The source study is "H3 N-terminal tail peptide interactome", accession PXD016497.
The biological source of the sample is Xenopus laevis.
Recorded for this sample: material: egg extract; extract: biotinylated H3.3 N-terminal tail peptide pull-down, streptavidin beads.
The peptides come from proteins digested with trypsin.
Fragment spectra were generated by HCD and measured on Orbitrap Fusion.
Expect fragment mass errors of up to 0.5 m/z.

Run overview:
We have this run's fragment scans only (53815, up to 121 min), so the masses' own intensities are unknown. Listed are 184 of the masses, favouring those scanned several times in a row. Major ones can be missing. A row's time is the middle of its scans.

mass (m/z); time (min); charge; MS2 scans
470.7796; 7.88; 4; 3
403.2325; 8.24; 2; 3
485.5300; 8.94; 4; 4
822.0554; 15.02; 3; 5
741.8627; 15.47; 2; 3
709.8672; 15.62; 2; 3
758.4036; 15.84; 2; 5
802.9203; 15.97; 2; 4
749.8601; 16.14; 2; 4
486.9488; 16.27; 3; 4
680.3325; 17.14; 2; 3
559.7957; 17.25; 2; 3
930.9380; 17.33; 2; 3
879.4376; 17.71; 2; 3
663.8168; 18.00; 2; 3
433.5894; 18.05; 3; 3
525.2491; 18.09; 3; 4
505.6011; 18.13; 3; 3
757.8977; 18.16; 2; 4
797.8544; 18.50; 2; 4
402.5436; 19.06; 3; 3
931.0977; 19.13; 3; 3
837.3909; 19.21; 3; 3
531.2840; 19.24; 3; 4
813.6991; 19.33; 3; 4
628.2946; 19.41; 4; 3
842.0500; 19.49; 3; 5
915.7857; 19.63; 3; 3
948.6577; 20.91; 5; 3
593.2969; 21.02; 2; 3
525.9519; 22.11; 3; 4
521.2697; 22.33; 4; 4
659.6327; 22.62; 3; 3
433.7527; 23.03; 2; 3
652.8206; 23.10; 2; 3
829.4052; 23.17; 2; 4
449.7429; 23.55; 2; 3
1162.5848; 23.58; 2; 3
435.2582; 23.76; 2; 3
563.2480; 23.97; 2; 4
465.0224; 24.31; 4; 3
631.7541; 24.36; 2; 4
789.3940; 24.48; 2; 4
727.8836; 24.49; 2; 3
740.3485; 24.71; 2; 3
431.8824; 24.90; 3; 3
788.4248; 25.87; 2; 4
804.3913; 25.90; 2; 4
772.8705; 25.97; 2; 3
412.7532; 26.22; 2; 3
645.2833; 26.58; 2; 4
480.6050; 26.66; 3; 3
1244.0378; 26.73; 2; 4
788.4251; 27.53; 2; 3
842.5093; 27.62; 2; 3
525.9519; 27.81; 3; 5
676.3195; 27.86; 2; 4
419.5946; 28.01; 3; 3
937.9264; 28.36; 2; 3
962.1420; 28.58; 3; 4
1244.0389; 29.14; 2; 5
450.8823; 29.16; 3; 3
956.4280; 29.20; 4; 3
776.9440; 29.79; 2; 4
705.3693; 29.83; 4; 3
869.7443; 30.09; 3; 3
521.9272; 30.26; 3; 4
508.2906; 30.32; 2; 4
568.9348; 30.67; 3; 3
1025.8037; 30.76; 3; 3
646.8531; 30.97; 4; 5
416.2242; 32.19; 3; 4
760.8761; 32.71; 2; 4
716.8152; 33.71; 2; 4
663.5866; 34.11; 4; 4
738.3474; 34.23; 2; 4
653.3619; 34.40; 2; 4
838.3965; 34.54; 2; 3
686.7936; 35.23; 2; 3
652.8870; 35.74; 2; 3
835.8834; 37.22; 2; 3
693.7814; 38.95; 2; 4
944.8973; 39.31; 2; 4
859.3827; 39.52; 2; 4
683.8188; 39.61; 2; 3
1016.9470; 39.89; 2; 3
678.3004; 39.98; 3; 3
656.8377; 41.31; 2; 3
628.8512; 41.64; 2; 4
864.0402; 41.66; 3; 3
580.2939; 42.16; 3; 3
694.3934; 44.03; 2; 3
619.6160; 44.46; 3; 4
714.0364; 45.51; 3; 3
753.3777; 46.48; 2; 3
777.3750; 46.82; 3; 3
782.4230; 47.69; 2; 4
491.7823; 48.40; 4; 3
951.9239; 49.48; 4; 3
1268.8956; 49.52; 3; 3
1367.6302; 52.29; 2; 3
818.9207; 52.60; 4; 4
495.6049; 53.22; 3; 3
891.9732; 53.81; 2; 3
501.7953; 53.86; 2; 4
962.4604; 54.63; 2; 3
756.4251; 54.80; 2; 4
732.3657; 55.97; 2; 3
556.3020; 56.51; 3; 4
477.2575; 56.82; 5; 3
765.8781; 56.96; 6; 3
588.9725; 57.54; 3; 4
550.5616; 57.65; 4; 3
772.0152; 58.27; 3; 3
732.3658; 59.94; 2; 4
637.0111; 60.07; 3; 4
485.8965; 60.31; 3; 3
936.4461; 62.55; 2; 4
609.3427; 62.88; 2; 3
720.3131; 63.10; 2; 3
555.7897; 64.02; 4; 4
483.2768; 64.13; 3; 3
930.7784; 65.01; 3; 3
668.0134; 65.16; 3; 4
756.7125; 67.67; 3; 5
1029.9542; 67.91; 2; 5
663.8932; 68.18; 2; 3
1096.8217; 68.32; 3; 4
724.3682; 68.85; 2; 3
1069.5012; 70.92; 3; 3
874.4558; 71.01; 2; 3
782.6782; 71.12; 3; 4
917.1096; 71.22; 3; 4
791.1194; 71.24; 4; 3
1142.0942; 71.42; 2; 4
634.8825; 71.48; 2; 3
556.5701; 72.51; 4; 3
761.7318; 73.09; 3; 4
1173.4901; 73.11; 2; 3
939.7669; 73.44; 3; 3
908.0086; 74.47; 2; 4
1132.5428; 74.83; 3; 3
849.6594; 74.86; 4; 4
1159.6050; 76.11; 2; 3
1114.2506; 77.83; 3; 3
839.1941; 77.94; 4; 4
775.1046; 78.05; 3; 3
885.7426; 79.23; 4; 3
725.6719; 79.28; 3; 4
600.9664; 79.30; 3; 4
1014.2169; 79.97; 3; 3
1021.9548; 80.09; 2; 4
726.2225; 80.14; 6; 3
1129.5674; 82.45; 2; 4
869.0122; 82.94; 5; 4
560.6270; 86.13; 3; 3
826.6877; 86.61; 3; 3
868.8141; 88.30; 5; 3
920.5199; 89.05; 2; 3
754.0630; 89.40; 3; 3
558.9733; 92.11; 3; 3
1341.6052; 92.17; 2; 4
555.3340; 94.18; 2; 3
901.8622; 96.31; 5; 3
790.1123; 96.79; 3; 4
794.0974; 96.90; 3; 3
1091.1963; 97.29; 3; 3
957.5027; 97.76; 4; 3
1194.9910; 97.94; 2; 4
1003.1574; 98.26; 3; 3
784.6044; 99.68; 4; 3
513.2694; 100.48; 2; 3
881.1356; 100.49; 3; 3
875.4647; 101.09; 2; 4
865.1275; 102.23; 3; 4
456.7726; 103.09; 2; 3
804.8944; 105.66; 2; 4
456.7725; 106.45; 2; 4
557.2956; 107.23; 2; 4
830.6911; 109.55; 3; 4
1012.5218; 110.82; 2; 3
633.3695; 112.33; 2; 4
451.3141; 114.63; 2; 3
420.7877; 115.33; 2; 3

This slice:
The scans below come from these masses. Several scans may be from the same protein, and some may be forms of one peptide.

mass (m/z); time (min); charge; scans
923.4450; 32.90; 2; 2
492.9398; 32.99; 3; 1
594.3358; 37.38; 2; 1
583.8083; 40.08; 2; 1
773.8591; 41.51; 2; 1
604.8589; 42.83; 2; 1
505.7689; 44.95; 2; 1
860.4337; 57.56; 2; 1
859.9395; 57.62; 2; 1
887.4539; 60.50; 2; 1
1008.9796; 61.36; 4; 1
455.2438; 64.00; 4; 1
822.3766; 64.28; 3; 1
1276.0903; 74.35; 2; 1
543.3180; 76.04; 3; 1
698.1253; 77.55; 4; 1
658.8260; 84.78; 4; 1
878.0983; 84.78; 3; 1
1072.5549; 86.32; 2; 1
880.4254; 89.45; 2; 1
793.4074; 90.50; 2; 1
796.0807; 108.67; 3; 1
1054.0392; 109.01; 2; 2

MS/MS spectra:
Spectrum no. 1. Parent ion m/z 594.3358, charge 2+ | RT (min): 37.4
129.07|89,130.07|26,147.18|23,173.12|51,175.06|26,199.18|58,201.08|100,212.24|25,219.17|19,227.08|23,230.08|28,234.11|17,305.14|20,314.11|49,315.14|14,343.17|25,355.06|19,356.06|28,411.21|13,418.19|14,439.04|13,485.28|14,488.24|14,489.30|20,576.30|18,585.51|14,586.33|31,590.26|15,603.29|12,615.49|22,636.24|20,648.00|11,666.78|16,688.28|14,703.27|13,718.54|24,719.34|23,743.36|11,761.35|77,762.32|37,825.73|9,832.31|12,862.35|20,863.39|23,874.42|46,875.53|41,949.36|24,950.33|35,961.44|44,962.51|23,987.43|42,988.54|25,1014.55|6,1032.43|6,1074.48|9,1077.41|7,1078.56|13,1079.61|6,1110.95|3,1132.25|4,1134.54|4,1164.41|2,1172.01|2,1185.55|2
Fragment assignments:
147.18  y1 +K
234.11  y2 +S
305.14  y3 +A
418.19  y4 +L
489.30  y5 +A
590.26  y6 +T
761.35  y8 +GN
874.42  y9 +L
987.43  y10 +L
201.08  b2 +AE
314.11  b3 +L
129.07  y1-18
743.36  y8-18
173.12  a2
585.51  prec-18^2+
762.32  y8 13C
988.54  y10 13C
Proposed peptide: AELLGNTALASK
Confidence: confident, 99%

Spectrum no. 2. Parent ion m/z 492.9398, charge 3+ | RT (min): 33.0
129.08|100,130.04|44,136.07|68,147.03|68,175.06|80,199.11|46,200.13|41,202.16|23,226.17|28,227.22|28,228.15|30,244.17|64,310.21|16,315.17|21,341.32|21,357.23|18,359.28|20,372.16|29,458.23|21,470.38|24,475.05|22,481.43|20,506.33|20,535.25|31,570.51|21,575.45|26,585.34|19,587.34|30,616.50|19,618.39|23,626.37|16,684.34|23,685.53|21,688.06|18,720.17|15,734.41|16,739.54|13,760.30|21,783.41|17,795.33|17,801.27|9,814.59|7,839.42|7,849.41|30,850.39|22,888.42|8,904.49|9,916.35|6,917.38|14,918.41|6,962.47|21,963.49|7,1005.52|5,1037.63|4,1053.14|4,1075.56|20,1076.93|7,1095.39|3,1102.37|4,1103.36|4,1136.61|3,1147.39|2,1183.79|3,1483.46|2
Fragment assignments:
147.03  y1 +K
244.17  y2 +P
372.16  y3 +K
535.25  y4 +Y
734.41  y6 +QA
849.41  y7 +D
962.47  y8 +L
1075.56  y9 +L
175.06  b2 +SS
315.17  b6^2+
129.08  y1-18
226.17  y2-18
359.28  y9^3+ or y6-17^2+
136.07  Y immonium
963.49  y8 13C
Proposed peptide: SSNILLDQAYKPK
Confidence: confident, 99%

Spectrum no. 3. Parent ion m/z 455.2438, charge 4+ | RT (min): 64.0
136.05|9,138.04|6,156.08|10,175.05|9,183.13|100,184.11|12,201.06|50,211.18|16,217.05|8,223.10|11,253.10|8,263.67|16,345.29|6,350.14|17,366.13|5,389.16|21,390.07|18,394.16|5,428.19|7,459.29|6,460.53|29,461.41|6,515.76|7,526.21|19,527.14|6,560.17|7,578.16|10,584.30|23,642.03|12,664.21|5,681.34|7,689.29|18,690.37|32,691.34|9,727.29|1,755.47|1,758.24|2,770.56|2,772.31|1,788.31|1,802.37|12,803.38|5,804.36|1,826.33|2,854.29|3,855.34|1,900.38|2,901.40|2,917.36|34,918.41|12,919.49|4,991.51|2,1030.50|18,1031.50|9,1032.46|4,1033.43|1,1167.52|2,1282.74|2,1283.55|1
Fragment assignments:
175.05  y1 +R
389.16  y3 +LT
526.21  y4 +H
263.67  y4^2+
689.29  y5 +Y
345.29  y5^2+
802.37  y6 +I
917.36  y7 +D
459.29  y7^2+
1030.50  y8 +I
515.76  y8^2+
1167.52  y9 +H
584.30  y9^2+
642.03  y10^2+ +D
428.19  y10^3+
690.37  y11^2+ +P
460.53  y11^3+
788.31  b7
901.40  b8 +I
681.34  y11-18^2+
201.06  a2
136.05  Y immonium
527.14  y4 13C
803.38  y6 13C
918.41  y7 13C
1031.50  y8 13C
Proposed peptide: EVPIPDHIDIYHLTR
Confidence: confident, 99%

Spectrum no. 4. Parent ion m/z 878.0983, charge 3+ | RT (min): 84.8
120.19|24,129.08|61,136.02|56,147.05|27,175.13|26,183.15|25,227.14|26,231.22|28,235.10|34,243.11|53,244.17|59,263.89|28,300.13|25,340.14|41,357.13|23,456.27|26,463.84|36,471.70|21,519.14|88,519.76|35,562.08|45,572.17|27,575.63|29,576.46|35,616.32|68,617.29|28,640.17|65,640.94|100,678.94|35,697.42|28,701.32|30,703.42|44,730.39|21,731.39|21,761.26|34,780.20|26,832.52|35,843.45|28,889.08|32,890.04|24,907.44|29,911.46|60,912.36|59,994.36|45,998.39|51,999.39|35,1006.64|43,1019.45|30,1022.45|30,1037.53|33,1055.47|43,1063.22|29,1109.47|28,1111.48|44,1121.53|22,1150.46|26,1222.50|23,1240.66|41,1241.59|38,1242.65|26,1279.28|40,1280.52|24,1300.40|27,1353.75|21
Fragment assignments:
147.05  y1 +K
572.17  y4 +YMM
701.32  y5 +E
911.46  y7 +PL
456.27  y7^2+
998.39  y8 +S
1111.48  y9 +L
1240.66  y10 +E
1353.75  y11 +L
340.14  b5^2+
780.20  b6 +T
1037.53  b8 +EQ
519.14  b8^2+
1150.46  b9 +L
575.63  b9^2+
640.17  b10^2+ +E
761.26  b12^2+ +LE
129.08  y1-18
1222.50  y10-18
1019.45  b8-18
136.02  Y immonium
999.39  y8 13C
1241.59  y10 13C
Proposed peptide: YHQHLTEQLELELSPLEYMMK
Confidence: confident, 99%

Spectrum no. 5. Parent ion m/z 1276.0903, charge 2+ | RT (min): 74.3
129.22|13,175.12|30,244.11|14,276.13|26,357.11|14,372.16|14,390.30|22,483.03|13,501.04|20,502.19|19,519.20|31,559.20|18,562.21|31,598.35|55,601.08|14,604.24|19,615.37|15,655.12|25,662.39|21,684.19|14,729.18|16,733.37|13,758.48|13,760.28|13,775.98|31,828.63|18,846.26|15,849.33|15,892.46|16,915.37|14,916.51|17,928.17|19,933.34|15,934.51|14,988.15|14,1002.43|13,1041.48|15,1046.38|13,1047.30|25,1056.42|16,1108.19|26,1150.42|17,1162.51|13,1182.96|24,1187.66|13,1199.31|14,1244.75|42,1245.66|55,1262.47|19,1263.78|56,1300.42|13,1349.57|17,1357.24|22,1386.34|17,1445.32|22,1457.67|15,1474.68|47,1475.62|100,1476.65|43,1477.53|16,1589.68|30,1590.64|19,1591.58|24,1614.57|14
Fragment assignments:
175.12  y1 +R
562.21  y4 +NSW
933.34  y8
1046.38  y9 +L
1262.47  y11 +TD
1474.68  y13 +PD
1589.68  y14 +D
276.13  b2 +FQ
390.30  b3 +N
519.20  b4 +E
915.37  y8-18
916.51  y8-17
1457.67  y13-17
372.16  b3-18
615.37  b5-17
604.24  a5
758.48  b7-18 or y6-17
846.26  b8-17 or y7
1590.64  y14 13C
Proposed peptide: FQNEIGSSVDPDTDLSANVNSWR
Confidence: confident, 99%

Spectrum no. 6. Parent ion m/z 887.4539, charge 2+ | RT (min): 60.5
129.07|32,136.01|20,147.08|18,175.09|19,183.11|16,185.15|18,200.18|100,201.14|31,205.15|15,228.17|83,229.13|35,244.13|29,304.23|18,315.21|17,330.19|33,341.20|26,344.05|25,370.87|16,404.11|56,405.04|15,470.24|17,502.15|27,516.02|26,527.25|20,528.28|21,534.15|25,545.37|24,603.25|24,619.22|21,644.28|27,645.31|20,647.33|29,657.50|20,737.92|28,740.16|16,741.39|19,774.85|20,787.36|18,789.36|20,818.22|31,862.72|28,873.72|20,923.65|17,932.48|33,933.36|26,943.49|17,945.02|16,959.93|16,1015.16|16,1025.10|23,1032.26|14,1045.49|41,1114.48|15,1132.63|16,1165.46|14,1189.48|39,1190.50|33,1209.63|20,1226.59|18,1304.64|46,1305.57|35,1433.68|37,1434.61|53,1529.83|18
Fragment assignments:
175.09  y1 +R
404.11  y3 +TQ
818.22  y7
932.48  y8 +N
1045.49  y9 +L
1132.63  y10 +S
1189.48  y11 +G
1304.64  y12 +D
1433.68  y13 +E
228.17  b2 +NI
341.20  b3 +L
470.24  b4 +E
1114.48  y10-18
1529.83  y14-17
200.18  a2
405.04  y3 13C
1190.50  y11 13C
1305.57  y12 13C
Proposed peptide: NILEDGSLNTEAITQR
Confidence: confident, 99%

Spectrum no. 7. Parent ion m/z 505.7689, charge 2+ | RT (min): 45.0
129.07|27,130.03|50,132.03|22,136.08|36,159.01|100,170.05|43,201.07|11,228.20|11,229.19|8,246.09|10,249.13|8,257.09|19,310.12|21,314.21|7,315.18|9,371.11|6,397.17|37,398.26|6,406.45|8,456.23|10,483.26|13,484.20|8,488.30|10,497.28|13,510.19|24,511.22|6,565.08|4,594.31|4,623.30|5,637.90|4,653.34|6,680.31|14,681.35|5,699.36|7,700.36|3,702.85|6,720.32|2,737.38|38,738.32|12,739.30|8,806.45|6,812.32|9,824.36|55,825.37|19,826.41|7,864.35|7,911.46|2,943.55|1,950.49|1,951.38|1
Fragment assignments:
310.12  y2 +YK
397.17  y3 +S
510.19  y4 +L
623.30  y5 +I
680.31  y6 +G
737.38  y7 +G
824.36  y8 +S
864.35  b8
129.07  y1-18
130.03  y1-17
720.32  y7-17
806.45  y8-18
371.11  b4-17
483.26  b5-18
246.09  a2
136.08  Y immonium
398.26  y3 13C
511.22  y4 13C
681.35  y6 13C
738.32  y7 13C
825.37  y8 13C
Proposed peptide: WSGGILSYK
Confidence: confident, 99%

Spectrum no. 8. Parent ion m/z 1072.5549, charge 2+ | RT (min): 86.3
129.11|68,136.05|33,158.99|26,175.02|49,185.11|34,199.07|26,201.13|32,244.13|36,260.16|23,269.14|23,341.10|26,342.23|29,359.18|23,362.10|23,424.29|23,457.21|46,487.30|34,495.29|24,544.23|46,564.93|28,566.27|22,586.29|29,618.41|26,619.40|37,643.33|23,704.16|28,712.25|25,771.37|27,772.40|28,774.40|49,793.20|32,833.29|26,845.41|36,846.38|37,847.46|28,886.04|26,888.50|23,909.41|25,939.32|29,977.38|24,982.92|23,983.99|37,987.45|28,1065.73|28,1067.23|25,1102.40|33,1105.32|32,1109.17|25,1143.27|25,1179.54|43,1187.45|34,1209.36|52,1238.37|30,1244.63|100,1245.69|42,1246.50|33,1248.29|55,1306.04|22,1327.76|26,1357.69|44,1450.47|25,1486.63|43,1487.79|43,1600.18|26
Fragment assignments:
175.02  y1 +R
487.30  y4 +ALQ
618.41  y5 +M
774.40  y7 +GV
845.41  y8 +A
1187.45  y11 +NDL
1244.63  y12 +G
1357.69  y13 +L
1486.63  y14 +E
342.23  b3 +VIE
939.32  b9-18
185.11  a2
1245.69  y12 13C
1487.79  y14 13C
Proposed peptide: VIESTQELGNDLAGVMALQR
Confidence: confident, 99%

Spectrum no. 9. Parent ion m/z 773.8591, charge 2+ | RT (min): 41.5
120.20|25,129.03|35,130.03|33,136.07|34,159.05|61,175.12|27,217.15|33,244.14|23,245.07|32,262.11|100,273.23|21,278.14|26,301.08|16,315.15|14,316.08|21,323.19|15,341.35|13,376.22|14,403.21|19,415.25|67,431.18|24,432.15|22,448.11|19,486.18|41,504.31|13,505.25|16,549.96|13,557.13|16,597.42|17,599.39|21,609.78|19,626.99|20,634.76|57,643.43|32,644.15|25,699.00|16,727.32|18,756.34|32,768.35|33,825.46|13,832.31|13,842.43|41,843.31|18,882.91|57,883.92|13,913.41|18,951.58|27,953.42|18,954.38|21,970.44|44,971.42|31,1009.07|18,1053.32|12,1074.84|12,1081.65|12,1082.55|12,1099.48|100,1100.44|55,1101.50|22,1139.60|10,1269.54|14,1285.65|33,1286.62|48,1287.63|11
Fragment assignments:
278.14  y2 +MK
415.25  y3 +H
486.18  y4 +A
599.39  y5 +I
727.32  y6 +Q
842.43  y7 +D
970.44  y8 +Q
1099.48  y9 +E
1285.65  y10 +W
643.43  y10^2+
262.11  b2 +FN
448.11  b3 +W
1269.54  b10
129.03  y1-18
953.42  y8-17
244.14  b2-18
245.07  b2-17
431.18  b3-17
159.05  W immonium
843.31  y7 13C
971.42  y8 13C
1100.44  y9 13C
Proposed peptide: FNWEQDQIAHMK
Confidence: confident, 99%

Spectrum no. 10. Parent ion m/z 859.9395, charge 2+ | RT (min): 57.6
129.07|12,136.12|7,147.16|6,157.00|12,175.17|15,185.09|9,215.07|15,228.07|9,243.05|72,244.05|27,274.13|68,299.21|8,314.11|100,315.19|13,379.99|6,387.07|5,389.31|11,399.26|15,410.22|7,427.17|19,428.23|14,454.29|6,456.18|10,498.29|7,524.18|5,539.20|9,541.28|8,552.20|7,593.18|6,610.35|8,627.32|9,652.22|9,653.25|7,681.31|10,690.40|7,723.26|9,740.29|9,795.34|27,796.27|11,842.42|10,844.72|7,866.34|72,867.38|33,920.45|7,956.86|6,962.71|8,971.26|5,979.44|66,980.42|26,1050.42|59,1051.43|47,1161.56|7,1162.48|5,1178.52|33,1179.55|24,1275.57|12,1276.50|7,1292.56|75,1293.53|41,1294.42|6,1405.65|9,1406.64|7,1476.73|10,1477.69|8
Fragment assignments:
175.17  y1 +R
274.13  y2 +V
389.31  y3 +D
552.20  y4 +Y
681.31  y5 +E
795.34  y6 +N
866.34  y7 +A
979.44  y8 +I
1050.42  y9 +A
1178.52  y10 +Q
1292.56  y11 +N
1405.65  y12 +I
1476.73  y13 +A
243.05  b2 +IE
314.11  b3 +A
427.17  b4 +I
541.28  b5 +N
740.29  b7 +QA
157.00  y1-18
1161.56  y10-17
1275.57  y11-17
410.22  b4-17
524.18  b5-17
652.22  b6-17
723.26  b7-17
215.07  a2
399.26  a4
136.12  Y immonium
796.27  y6 13C
867.38  y7 13C
980.42  y8 13C
1051.43  y9 13C
1162.48  y10-17 13C
1179.55  y10 13C
1276.50  y11-17 13C
1293.53  y11 13C
1406.64  y12 13C
1477.69  y13 13C
Proposed peptide: IEAINQAIANEYDVR
Confidence: confident, 99%

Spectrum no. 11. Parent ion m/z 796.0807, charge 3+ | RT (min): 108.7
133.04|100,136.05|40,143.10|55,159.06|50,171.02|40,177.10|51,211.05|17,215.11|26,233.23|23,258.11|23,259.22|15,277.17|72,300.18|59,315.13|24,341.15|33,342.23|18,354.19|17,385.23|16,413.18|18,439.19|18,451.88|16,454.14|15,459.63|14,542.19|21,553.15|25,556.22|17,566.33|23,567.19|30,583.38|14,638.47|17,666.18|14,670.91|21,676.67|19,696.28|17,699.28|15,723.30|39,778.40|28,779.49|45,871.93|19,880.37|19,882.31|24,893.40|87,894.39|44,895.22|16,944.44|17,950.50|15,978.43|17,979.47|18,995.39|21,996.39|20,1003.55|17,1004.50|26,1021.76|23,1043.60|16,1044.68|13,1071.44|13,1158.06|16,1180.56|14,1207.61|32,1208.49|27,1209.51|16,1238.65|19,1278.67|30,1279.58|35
Fragment assignments:
439.19  y3 +YEK
666.18  y5 +NL
723.30  y6 +G
893.40  y8 +GL
1207.61  y10 +WQ
1278.67  y11 +A
696.28  y12^2+ +L
1158.06  y20^2+
171.02  b2 +AV
300.18  b3 +E
413.18  b4 +I
542.19  b5 +E
882.31  b8 +PDQ
995.39  b9 +L
258.11  y2-18
1003.55  y9-18
143.10  a2
385.23  a4
978.43  b9-17 or y17-18^2+
136.05  Y immonium
159.06  W immonium
894.39  y8 13C
1208.49  y10 13C
Proposed peptide: AVEIEPDQLLAWQGLGNLYEK
Confidence: confident, 99%

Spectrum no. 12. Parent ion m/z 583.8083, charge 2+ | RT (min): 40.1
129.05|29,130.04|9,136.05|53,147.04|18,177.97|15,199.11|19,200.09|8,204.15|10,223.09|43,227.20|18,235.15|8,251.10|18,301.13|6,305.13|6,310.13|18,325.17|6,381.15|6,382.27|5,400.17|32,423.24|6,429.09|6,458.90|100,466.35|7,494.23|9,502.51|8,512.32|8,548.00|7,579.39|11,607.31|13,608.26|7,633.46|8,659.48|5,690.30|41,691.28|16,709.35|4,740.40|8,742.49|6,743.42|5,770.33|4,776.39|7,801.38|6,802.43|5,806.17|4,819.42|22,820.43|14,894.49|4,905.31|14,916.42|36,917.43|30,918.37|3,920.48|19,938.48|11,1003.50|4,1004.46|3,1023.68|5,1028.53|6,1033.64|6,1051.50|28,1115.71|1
Fragment assignments:
147.04  y1 +K
310.13  y2 +Y
423.24  y3 +I
633.46  y5 +PL
690.30  y6 +G
819.42  y7 +E
916.42  y8 +P
458.90  y8^2+
1003.50  y9 +S
251.10  b2 +YS
129.05  y1-18
801.38  y7-18
223.09  a2
691.28  y6 13C
820.43  y7 13C
Proposed peptide: YSPEGPLIYK
Confidence: confident, 99%

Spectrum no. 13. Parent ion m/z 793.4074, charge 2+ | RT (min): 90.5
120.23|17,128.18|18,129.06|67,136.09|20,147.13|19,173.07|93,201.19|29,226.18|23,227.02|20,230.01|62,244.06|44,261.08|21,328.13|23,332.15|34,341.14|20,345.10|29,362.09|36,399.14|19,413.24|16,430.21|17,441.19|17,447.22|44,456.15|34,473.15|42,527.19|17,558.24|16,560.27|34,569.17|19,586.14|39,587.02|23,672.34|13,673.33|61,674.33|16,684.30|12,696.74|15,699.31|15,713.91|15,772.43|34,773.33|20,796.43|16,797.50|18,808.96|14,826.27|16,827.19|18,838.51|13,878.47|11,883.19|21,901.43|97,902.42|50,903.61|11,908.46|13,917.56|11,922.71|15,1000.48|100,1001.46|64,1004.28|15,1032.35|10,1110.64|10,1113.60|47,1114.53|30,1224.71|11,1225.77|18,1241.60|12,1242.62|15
Fragment assignments:
147.13  y1 +K
332.15  y3 +NA
447.22  y4 +D
560.27  y5 +L
673.33  y6 +L
772.43  y7 +V
901.43  y8 +E
1000.48  y9 +V
1113.60  y10 +L
1241.60  y11 +Q
230.01  b2 +ND
345.10  b3 +D
473.15  b4 +Q
586.14  b5 +L
129.06  y1-18
430.21  y4-17
328.13  b3-17
456.15  b4-17
569.17  b5-17
558.24  a5
674.33  y6 13C
773.33  y7 13C
902.42  y8 13C
1001.46  y9 13C
1114.53  y10 13C
Proposed peptide: NDDQLVEVLLDNAK
Confidence: confident, 99%

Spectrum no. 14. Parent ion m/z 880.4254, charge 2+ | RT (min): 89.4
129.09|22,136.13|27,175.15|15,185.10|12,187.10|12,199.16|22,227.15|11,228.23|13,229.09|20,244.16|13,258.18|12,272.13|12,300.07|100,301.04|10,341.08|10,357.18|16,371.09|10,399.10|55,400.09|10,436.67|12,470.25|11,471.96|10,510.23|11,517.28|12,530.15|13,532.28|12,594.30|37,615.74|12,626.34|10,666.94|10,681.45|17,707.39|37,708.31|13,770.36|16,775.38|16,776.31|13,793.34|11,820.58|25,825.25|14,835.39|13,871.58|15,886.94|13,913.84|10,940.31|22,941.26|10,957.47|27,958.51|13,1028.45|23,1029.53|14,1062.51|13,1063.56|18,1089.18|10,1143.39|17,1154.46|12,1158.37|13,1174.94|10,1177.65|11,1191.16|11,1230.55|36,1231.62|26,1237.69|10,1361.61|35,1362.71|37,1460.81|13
Fragment assignments:
175.15  y1 +R
594.30  y5
707.39  y6 +L
820.58  y7 +L
957.47  y8 +H
1028.45  y9 +A
1143.39  y10 +D
1230.55  y11 +S
615.74  y11^2+
1361.61  y12 +M
681.45  y12^2+
1460.81  y13 +V
229.09  b2 +[Acetyl]-AD
300.07  b3 +A
399.10  b4 +V
530.15  b5 +M
940.31  b9
258.18  y2-18
272.13  a3
371.09  a4
871.58  prec-18^2+
400.09  b4 13C
708.31  y6 13C
941.26  b9 13C
958.51  y8 13C
1029.53  y9 13C
1231.62  y11 13C
1362.71  y12 13C
Proposed peptide: [Acetyl]-ADAVMSDAHLLGFNTR
Confidence: confident, 99%

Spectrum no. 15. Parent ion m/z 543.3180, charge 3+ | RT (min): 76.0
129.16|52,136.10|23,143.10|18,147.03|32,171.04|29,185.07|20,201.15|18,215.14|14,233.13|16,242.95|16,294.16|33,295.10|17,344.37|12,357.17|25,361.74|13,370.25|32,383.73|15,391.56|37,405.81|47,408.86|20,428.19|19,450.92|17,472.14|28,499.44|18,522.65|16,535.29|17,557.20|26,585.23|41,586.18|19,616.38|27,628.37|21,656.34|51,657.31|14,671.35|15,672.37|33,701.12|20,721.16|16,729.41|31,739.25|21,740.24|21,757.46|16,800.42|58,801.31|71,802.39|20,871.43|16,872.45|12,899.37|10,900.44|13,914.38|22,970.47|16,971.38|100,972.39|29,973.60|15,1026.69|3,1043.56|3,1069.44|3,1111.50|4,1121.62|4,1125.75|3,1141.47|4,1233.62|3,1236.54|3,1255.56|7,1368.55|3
Fragment assignments:
147.03  y1 +K
616.38  y5
729.41  y6 +L
800.42  y7 +A
871.43  y8 +A
1043.56  y10 +AT
522.65  y10^2+
472.14  b4
585.23  b5 +L
656.34  b6 +A
757.46  b7 +T
899.37  b9 +AA
1255.56  b12 +LNE
628.37  b12^2+
1368.55  b13 +L
370.25  b7-18^2+
405.81  b8-18^2+
129.16  a1 or y1-18
586.18  b5 13C
657.31  b6 13C
Proposed peptide: RDVTLATAALNELLK
Confidence: confident, 99%

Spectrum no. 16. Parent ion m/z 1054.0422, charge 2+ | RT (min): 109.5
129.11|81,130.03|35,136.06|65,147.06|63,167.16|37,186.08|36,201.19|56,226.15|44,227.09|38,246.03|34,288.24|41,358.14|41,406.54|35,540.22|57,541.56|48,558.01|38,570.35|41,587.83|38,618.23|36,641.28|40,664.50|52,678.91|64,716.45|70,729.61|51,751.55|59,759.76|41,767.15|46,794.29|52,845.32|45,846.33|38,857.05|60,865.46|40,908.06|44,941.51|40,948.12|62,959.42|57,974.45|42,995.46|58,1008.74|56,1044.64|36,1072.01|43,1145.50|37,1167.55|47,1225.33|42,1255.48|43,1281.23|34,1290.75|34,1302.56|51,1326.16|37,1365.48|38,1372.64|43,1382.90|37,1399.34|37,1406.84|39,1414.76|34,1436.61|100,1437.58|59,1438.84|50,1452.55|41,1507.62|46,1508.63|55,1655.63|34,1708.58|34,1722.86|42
Fragment assignments:
288.24  y2 +LR
716.45  y5 +WLE
845.32  y6 +E
974.45  y7 +E
1436.61  y11
1507.62  y12 +A
1722.86  y14 +SQ
201.19  b2 +SL
136.06  Y immonium
1437.58  y11 13C
Proposed peptide: SLAISQAGELYEEWLELR
Confidence: confident, 99%

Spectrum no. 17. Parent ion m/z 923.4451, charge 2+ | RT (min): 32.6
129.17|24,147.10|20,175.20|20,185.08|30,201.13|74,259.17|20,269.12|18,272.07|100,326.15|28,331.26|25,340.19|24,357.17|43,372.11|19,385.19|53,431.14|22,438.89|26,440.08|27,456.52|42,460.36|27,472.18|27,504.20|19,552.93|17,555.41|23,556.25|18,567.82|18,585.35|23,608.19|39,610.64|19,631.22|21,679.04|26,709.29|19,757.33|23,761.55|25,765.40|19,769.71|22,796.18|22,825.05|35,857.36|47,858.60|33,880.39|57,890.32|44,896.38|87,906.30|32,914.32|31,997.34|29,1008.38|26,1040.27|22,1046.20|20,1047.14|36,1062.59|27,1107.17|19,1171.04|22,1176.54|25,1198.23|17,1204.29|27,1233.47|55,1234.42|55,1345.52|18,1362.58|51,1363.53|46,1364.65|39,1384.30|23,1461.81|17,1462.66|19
Fragment assignments:
147.10  y1 +K
331.26  y3 +AL
460.36  y4 +E
1062.59  y10
1176.54  y11 +N
1233.47  y12 +G
1362.58  y13 +E
201.13  b2 +AE
272.07  b3 +A
385.19  b4 +L
129.17  y1-18
757.33  y7-17
1345.52  y13-17
357.17  a4
585.35  a6
914.32  prec-18^2+
1363.53  y13 13C
Proposed peptide: AEALVEGNSSNNAEEALK
Confidence: confident, 99%

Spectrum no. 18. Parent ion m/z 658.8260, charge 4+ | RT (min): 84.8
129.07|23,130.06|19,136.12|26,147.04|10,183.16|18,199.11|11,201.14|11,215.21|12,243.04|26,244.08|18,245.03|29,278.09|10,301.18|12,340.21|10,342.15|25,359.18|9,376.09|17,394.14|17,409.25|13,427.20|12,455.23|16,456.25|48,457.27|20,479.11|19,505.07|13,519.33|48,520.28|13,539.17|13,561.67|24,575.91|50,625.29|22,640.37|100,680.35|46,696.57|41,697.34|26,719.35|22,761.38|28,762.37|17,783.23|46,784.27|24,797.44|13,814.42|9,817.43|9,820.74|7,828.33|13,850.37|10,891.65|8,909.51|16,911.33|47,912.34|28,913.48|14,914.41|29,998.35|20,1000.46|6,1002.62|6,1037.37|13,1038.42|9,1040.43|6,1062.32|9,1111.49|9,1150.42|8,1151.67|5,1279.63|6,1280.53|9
Same neutral mass as scan 4, in a different charge state and at about the same time. The peaks in common include that scan's b9^2+, b10^2+, b12^2+, y1, y7, y7^2+, y8 and y9.
Fragment assignments:
147.04  y1 +K
278.09  y2 +M
409.25  y3 +M
814.42  y6 +LEY
911.33  y7 +P
456.25  y7^2+
998.35  y8 +S
1111.49  y9 +L
301.18  b2 +YH
215.21  b3^2+ +Q
340.21  b5^2+ +HL
909.51  b7 +TE
455.23  b7^2+
1037.37  b8 +Q
519.33  b8^2+
1150.42  b9 +L
575.91  b9^2+
1279.63  b10 +E
640.37  b10^2+
696.57  b11^2+ +L
761.38  b12^2+ +E
129.07  y1-18
797.44  y6-17
891.65  b7-18
136.12  Y immonium
912.34  y7 13C
1038.42  b8 13C
Proposed peptide: YHQHLTEQLELELSPLEYMMK
Confidence: confident, 99%

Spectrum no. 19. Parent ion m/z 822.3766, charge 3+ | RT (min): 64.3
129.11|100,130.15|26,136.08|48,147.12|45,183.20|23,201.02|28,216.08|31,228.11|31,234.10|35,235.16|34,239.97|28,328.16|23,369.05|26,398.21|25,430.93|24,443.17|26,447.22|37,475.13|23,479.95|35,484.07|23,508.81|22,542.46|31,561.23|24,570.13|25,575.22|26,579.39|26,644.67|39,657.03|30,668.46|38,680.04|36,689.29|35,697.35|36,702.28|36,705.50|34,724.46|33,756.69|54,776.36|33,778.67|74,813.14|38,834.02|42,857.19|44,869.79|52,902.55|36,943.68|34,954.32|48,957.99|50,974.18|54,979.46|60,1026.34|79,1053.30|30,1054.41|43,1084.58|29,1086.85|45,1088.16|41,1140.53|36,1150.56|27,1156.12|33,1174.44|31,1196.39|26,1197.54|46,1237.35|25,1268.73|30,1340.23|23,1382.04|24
Fragment assignments:
508.81  y9^2+
778.67  y15^2+
398.21  b4
561.23  b13^2+
776.36  b9-18
216.08  a2
136.08  Y immonium
Proposed peptide: QDGPPQGGGGGRGGGRGGYEQSYGGR at M+1
Confidence: doubtful, 25%

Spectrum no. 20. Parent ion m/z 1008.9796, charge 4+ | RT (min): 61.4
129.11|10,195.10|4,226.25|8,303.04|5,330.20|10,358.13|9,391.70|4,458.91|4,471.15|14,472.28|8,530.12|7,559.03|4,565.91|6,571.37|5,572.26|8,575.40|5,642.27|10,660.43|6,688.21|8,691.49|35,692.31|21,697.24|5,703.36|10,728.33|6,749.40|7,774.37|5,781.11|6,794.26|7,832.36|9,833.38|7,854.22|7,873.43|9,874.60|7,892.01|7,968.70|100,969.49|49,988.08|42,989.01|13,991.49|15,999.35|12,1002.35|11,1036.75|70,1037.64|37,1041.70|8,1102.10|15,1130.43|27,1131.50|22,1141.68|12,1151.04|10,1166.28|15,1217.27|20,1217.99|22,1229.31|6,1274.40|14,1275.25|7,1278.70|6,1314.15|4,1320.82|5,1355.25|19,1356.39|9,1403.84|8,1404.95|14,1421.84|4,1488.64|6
Fragment assignments:
660.43  y6
458.91  y8^2+ +QQ
1141.68  y10 +PQ
571.37  y10^2+
1278.70  y11 +H
697.24  y12^2+ +D
988.08  y18^2+
1036.75  y19^2+ +P
691.49  y19^3+
1217.27  y22^2+ +CEE
1355.25  y24^2+ +YL
1403.84  y25^2+ +P
968.70  y26^3+ +P
1102.10  y30^3+
530.12  b9^2+
1130.43  b10 +A
565.91  b10^2+
1320.82  b24^2+
358.13  y3-17
642.27  y6-18
471.15  b4-18
1131.50  b10 13C
Proposed peptide: [Acetyl]-SETEKIEEAAPPYLCEEPPEGAVKDHPQQQPGMISR
Confidence: fairly confident, 90%

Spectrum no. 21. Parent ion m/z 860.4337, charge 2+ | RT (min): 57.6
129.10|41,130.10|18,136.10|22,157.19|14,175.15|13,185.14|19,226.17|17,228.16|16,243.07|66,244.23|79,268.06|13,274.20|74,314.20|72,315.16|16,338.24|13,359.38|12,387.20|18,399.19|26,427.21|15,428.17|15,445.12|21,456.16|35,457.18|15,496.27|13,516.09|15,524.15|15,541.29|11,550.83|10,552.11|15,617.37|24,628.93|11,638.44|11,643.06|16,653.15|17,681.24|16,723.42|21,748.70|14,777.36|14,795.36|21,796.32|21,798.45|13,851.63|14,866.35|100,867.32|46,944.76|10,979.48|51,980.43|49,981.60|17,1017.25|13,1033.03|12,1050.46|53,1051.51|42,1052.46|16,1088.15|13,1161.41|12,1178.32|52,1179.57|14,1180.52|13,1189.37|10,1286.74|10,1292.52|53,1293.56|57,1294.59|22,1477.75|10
Against scan 10, the neutral mass is about 0.99 Da heavier. Recurring here: that scan's y1, y2, y4, y5, y6, y7, y8 and y9.
Fragment assignments:
175.15  y1 +R
274.20  y2 +V
552.11  y4 +YD
681.24  y5 +E
795.36  y6 +N
866.35  y7 +A
979.48  y8 +I
1050.46  y9 +A
1179.57  y10 +Q[Deamidated]
1293.56  y11 +N
1477.75  y13 +AI
243.07  b2 +IE
314.20  b3 +A
427.21  b4 +I
541.29  b5 +N
777.36  y6-18
638.44  y11-18^2+
723.42  b7-18
399.19  a4
851.63  prec-18^2+
136.10  Y immonium
867.32  y7 13C
1051.51  y9 13C
1180.52  y10 13C
1294.59  y11 13C
Proposed peptide: IEAINQ[Deamidated]AIANEYDVR
Confidence: leaning, 65%
Also possible: IEAINQAIAN[Deamidated]EYDVR (doubtful, 20%); IEAIN[Deamidated]QAIANEYDVR (doubtful, 10%)
The peaks do not settle the modification site.

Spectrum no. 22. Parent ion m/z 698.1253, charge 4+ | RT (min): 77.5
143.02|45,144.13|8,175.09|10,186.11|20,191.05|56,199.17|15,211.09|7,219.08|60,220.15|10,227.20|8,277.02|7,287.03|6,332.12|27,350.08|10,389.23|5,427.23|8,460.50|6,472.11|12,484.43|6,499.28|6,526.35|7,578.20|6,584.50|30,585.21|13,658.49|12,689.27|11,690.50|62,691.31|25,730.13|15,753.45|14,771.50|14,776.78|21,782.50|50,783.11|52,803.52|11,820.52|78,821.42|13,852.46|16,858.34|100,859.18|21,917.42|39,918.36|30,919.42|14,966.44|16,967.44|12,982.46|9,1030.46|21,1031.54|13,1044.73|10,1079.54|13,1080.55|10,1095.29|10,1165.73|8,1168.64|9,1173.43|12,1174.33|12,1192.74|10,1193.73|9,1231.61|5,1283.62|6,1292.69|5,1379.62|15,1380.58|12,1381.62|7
Relative to scan 3, the neutral mass is about 971.53 Da heavier. Recurring here: scan 3's y1, y3, y4, y5, y7, y8, y9^2+ and y11^2+.
Fragment assignments:
175.09  y1 +R
389.23  y3 +LT
526.35  y4 +H
689.27  y5 +Y
917.42  y7 +DI
1030.46  y8 +I
584.50  y9^2+ +H
1379.62  y11 +PD
690.50  y11^2+
1044.73  y18^2+
753.45  y20^3+ +AV
1173.43  y21^2+ +S
782.50  y21^3+
820.52  y22^3+ +L
219.08  b2 +SM
332.12  b3 +L
427.23  b4-18
585.21  b6-18
191.05  a2
1031.54  y8 13C
1380.58  y11 13C
Proposed peptide: SMLLSAVGGREVPIPDHIDIYHLTR
Confidence: confident, 99%

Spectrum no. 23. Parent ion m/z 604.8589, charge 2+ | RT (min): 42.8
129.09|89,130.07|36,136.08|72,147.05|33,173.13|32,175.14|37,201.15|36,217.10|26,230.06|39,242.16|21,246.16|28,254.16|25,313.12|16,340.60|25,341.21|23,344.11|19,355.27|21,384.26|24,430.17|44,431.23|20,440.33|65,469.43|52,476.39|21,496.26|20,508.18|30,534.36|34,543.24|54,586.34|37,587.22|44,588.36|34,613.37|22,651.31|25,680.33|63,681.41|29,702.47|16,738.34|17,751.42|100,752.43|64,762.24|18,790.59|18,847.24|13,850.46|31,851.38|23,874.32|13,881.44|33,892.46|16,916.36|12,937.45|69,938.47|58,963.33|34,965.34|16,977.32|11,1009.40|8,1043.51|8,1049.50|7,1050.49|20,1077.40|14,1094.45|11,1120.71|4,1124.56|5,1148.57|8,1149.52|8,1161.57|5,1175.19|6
Fragment assignments:
175.14  y1 +R
246.16  y2 +A
430.17  y4 +LA
543.24  y5 +L
680.33  y6 +H
340.60  y6^2+
751.42  y7 +A
850.46  y8 +V
937.45  y9 +S
469.43  y9^2+
1050.49  y10 +I
892.46  b9
963.33  b10 +A
254.16  b3-18
681.41  y6 13C
752.43  y7 13C
Proposed peptide: GTISVAHLLAAR
Confidence: confident, 99%

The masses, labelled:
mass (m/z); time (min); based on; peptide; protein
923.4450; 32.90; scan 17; AEALVEGNSSNNAEEALK; ttc37
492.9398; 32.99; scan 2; SSNILLDQAYKPK; irak1.L
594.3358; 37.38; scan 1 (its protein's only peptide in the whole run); AELLGNTALASK; cwf19l2.L (rests on one peptide)
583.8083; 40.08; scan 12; YSPEGPLIYK; abcf2.S
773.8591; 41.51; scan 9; FNWEQDQIAHMK; abcf2.S
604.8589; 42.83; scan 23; GTISVAHLLAAR; Protein FAM98A (A0A1L8G7P0)
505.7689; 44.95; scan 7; WSGGILSYK; abcf2.S
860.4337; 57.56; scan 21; IEAINQ[Deamidated]AIANEYDVR (site uncertain); Protein FAM98A (A0A1L8G7P0)
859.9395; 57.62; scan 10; IEAINQAIANEYDVR; Protein FAM98A (A0A1L8G7P0)
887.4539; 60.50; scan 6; NILEDGSLNTEAITQR; sptbn1.L
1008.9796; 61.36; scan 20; [Acetyl]-SETEKIEEAAPPYLCEEPPEGAVKDHPQQQPGMISR; tmem263-b
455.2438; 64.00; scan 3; EVPIPDHIDIYHLTR; abcf2.S
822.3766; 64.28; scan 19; QDGPPQGGGGGRGGGRGGYEQSYGGR at M+1 (only a guess); a variant or close relative of Protein FAM98A (A0A1L8G7P0), if the peptide is right
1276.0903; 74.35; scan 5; FQNEIGSSVDPDTDLSANVNSWR; trafd1.L
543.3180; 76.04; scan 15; RDVTLATAALNELLK; ttc37
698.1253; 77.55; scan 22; SMLLSAVGGREVPIPDHIDIYHLTR; abcf2.S
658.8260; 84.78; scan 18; YHQHLTEQLELELSPLEYMMK; abcf2.S
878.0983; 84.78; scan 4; YHQHLTEQLELELSPLEYMMK; abcf2.S
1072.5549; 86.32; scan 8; VIESTQELGNDLAGVMALQR; sptbn1.L
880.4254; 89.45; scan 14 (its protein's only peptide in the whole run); [Acetyl]-ADAVMSDAHLLGFNTR; rbfox2 (rests on one peptide)
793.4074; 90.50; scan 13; NDDQLVEVLLDNAK; ttc37
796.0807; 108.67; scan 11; AVEIEPDQLLAWQGLGNLYEK; ttc37
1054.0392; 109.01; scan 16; SLAISQAGELYEEWLELR; CobW C-terminal domain-containing protein (A0A974E0K7)

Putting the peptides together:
- Scans 3, 4, 7, 9, 12, 18 and 22: 6 peptides of ATP-binding cassette sub-family F member 2 (abcf2.S, A0A8J0SYL0). These scans cover residues 120-144, 323-334, 400-409, 460-480 and 589-597 of its 614 residues.
- Scans 6 and 8: 2 peptides of Spectrin beta chain (sptbn1.L, A0A8J1KM44). These scans cover residues 1011-1030 and 1584-1599 of its 2392 residues.
- Scans 10, 21 and 23: 2 peptides of Protein FAM98A (LOC108716684, A0A1L8G7P0). These scans cover residues 204-218 and 261-272 of its 544 residues. Scan 19 may belong here too.
- Scans 11, 13, 15 and 17: 4 peptides of Tetratricopeptide repeat protein 37 (ttc37, Q6DFB8). These scans cover residues 66-86, 357-374, 1136-1150 and 1533-1546 of its 1564 residues.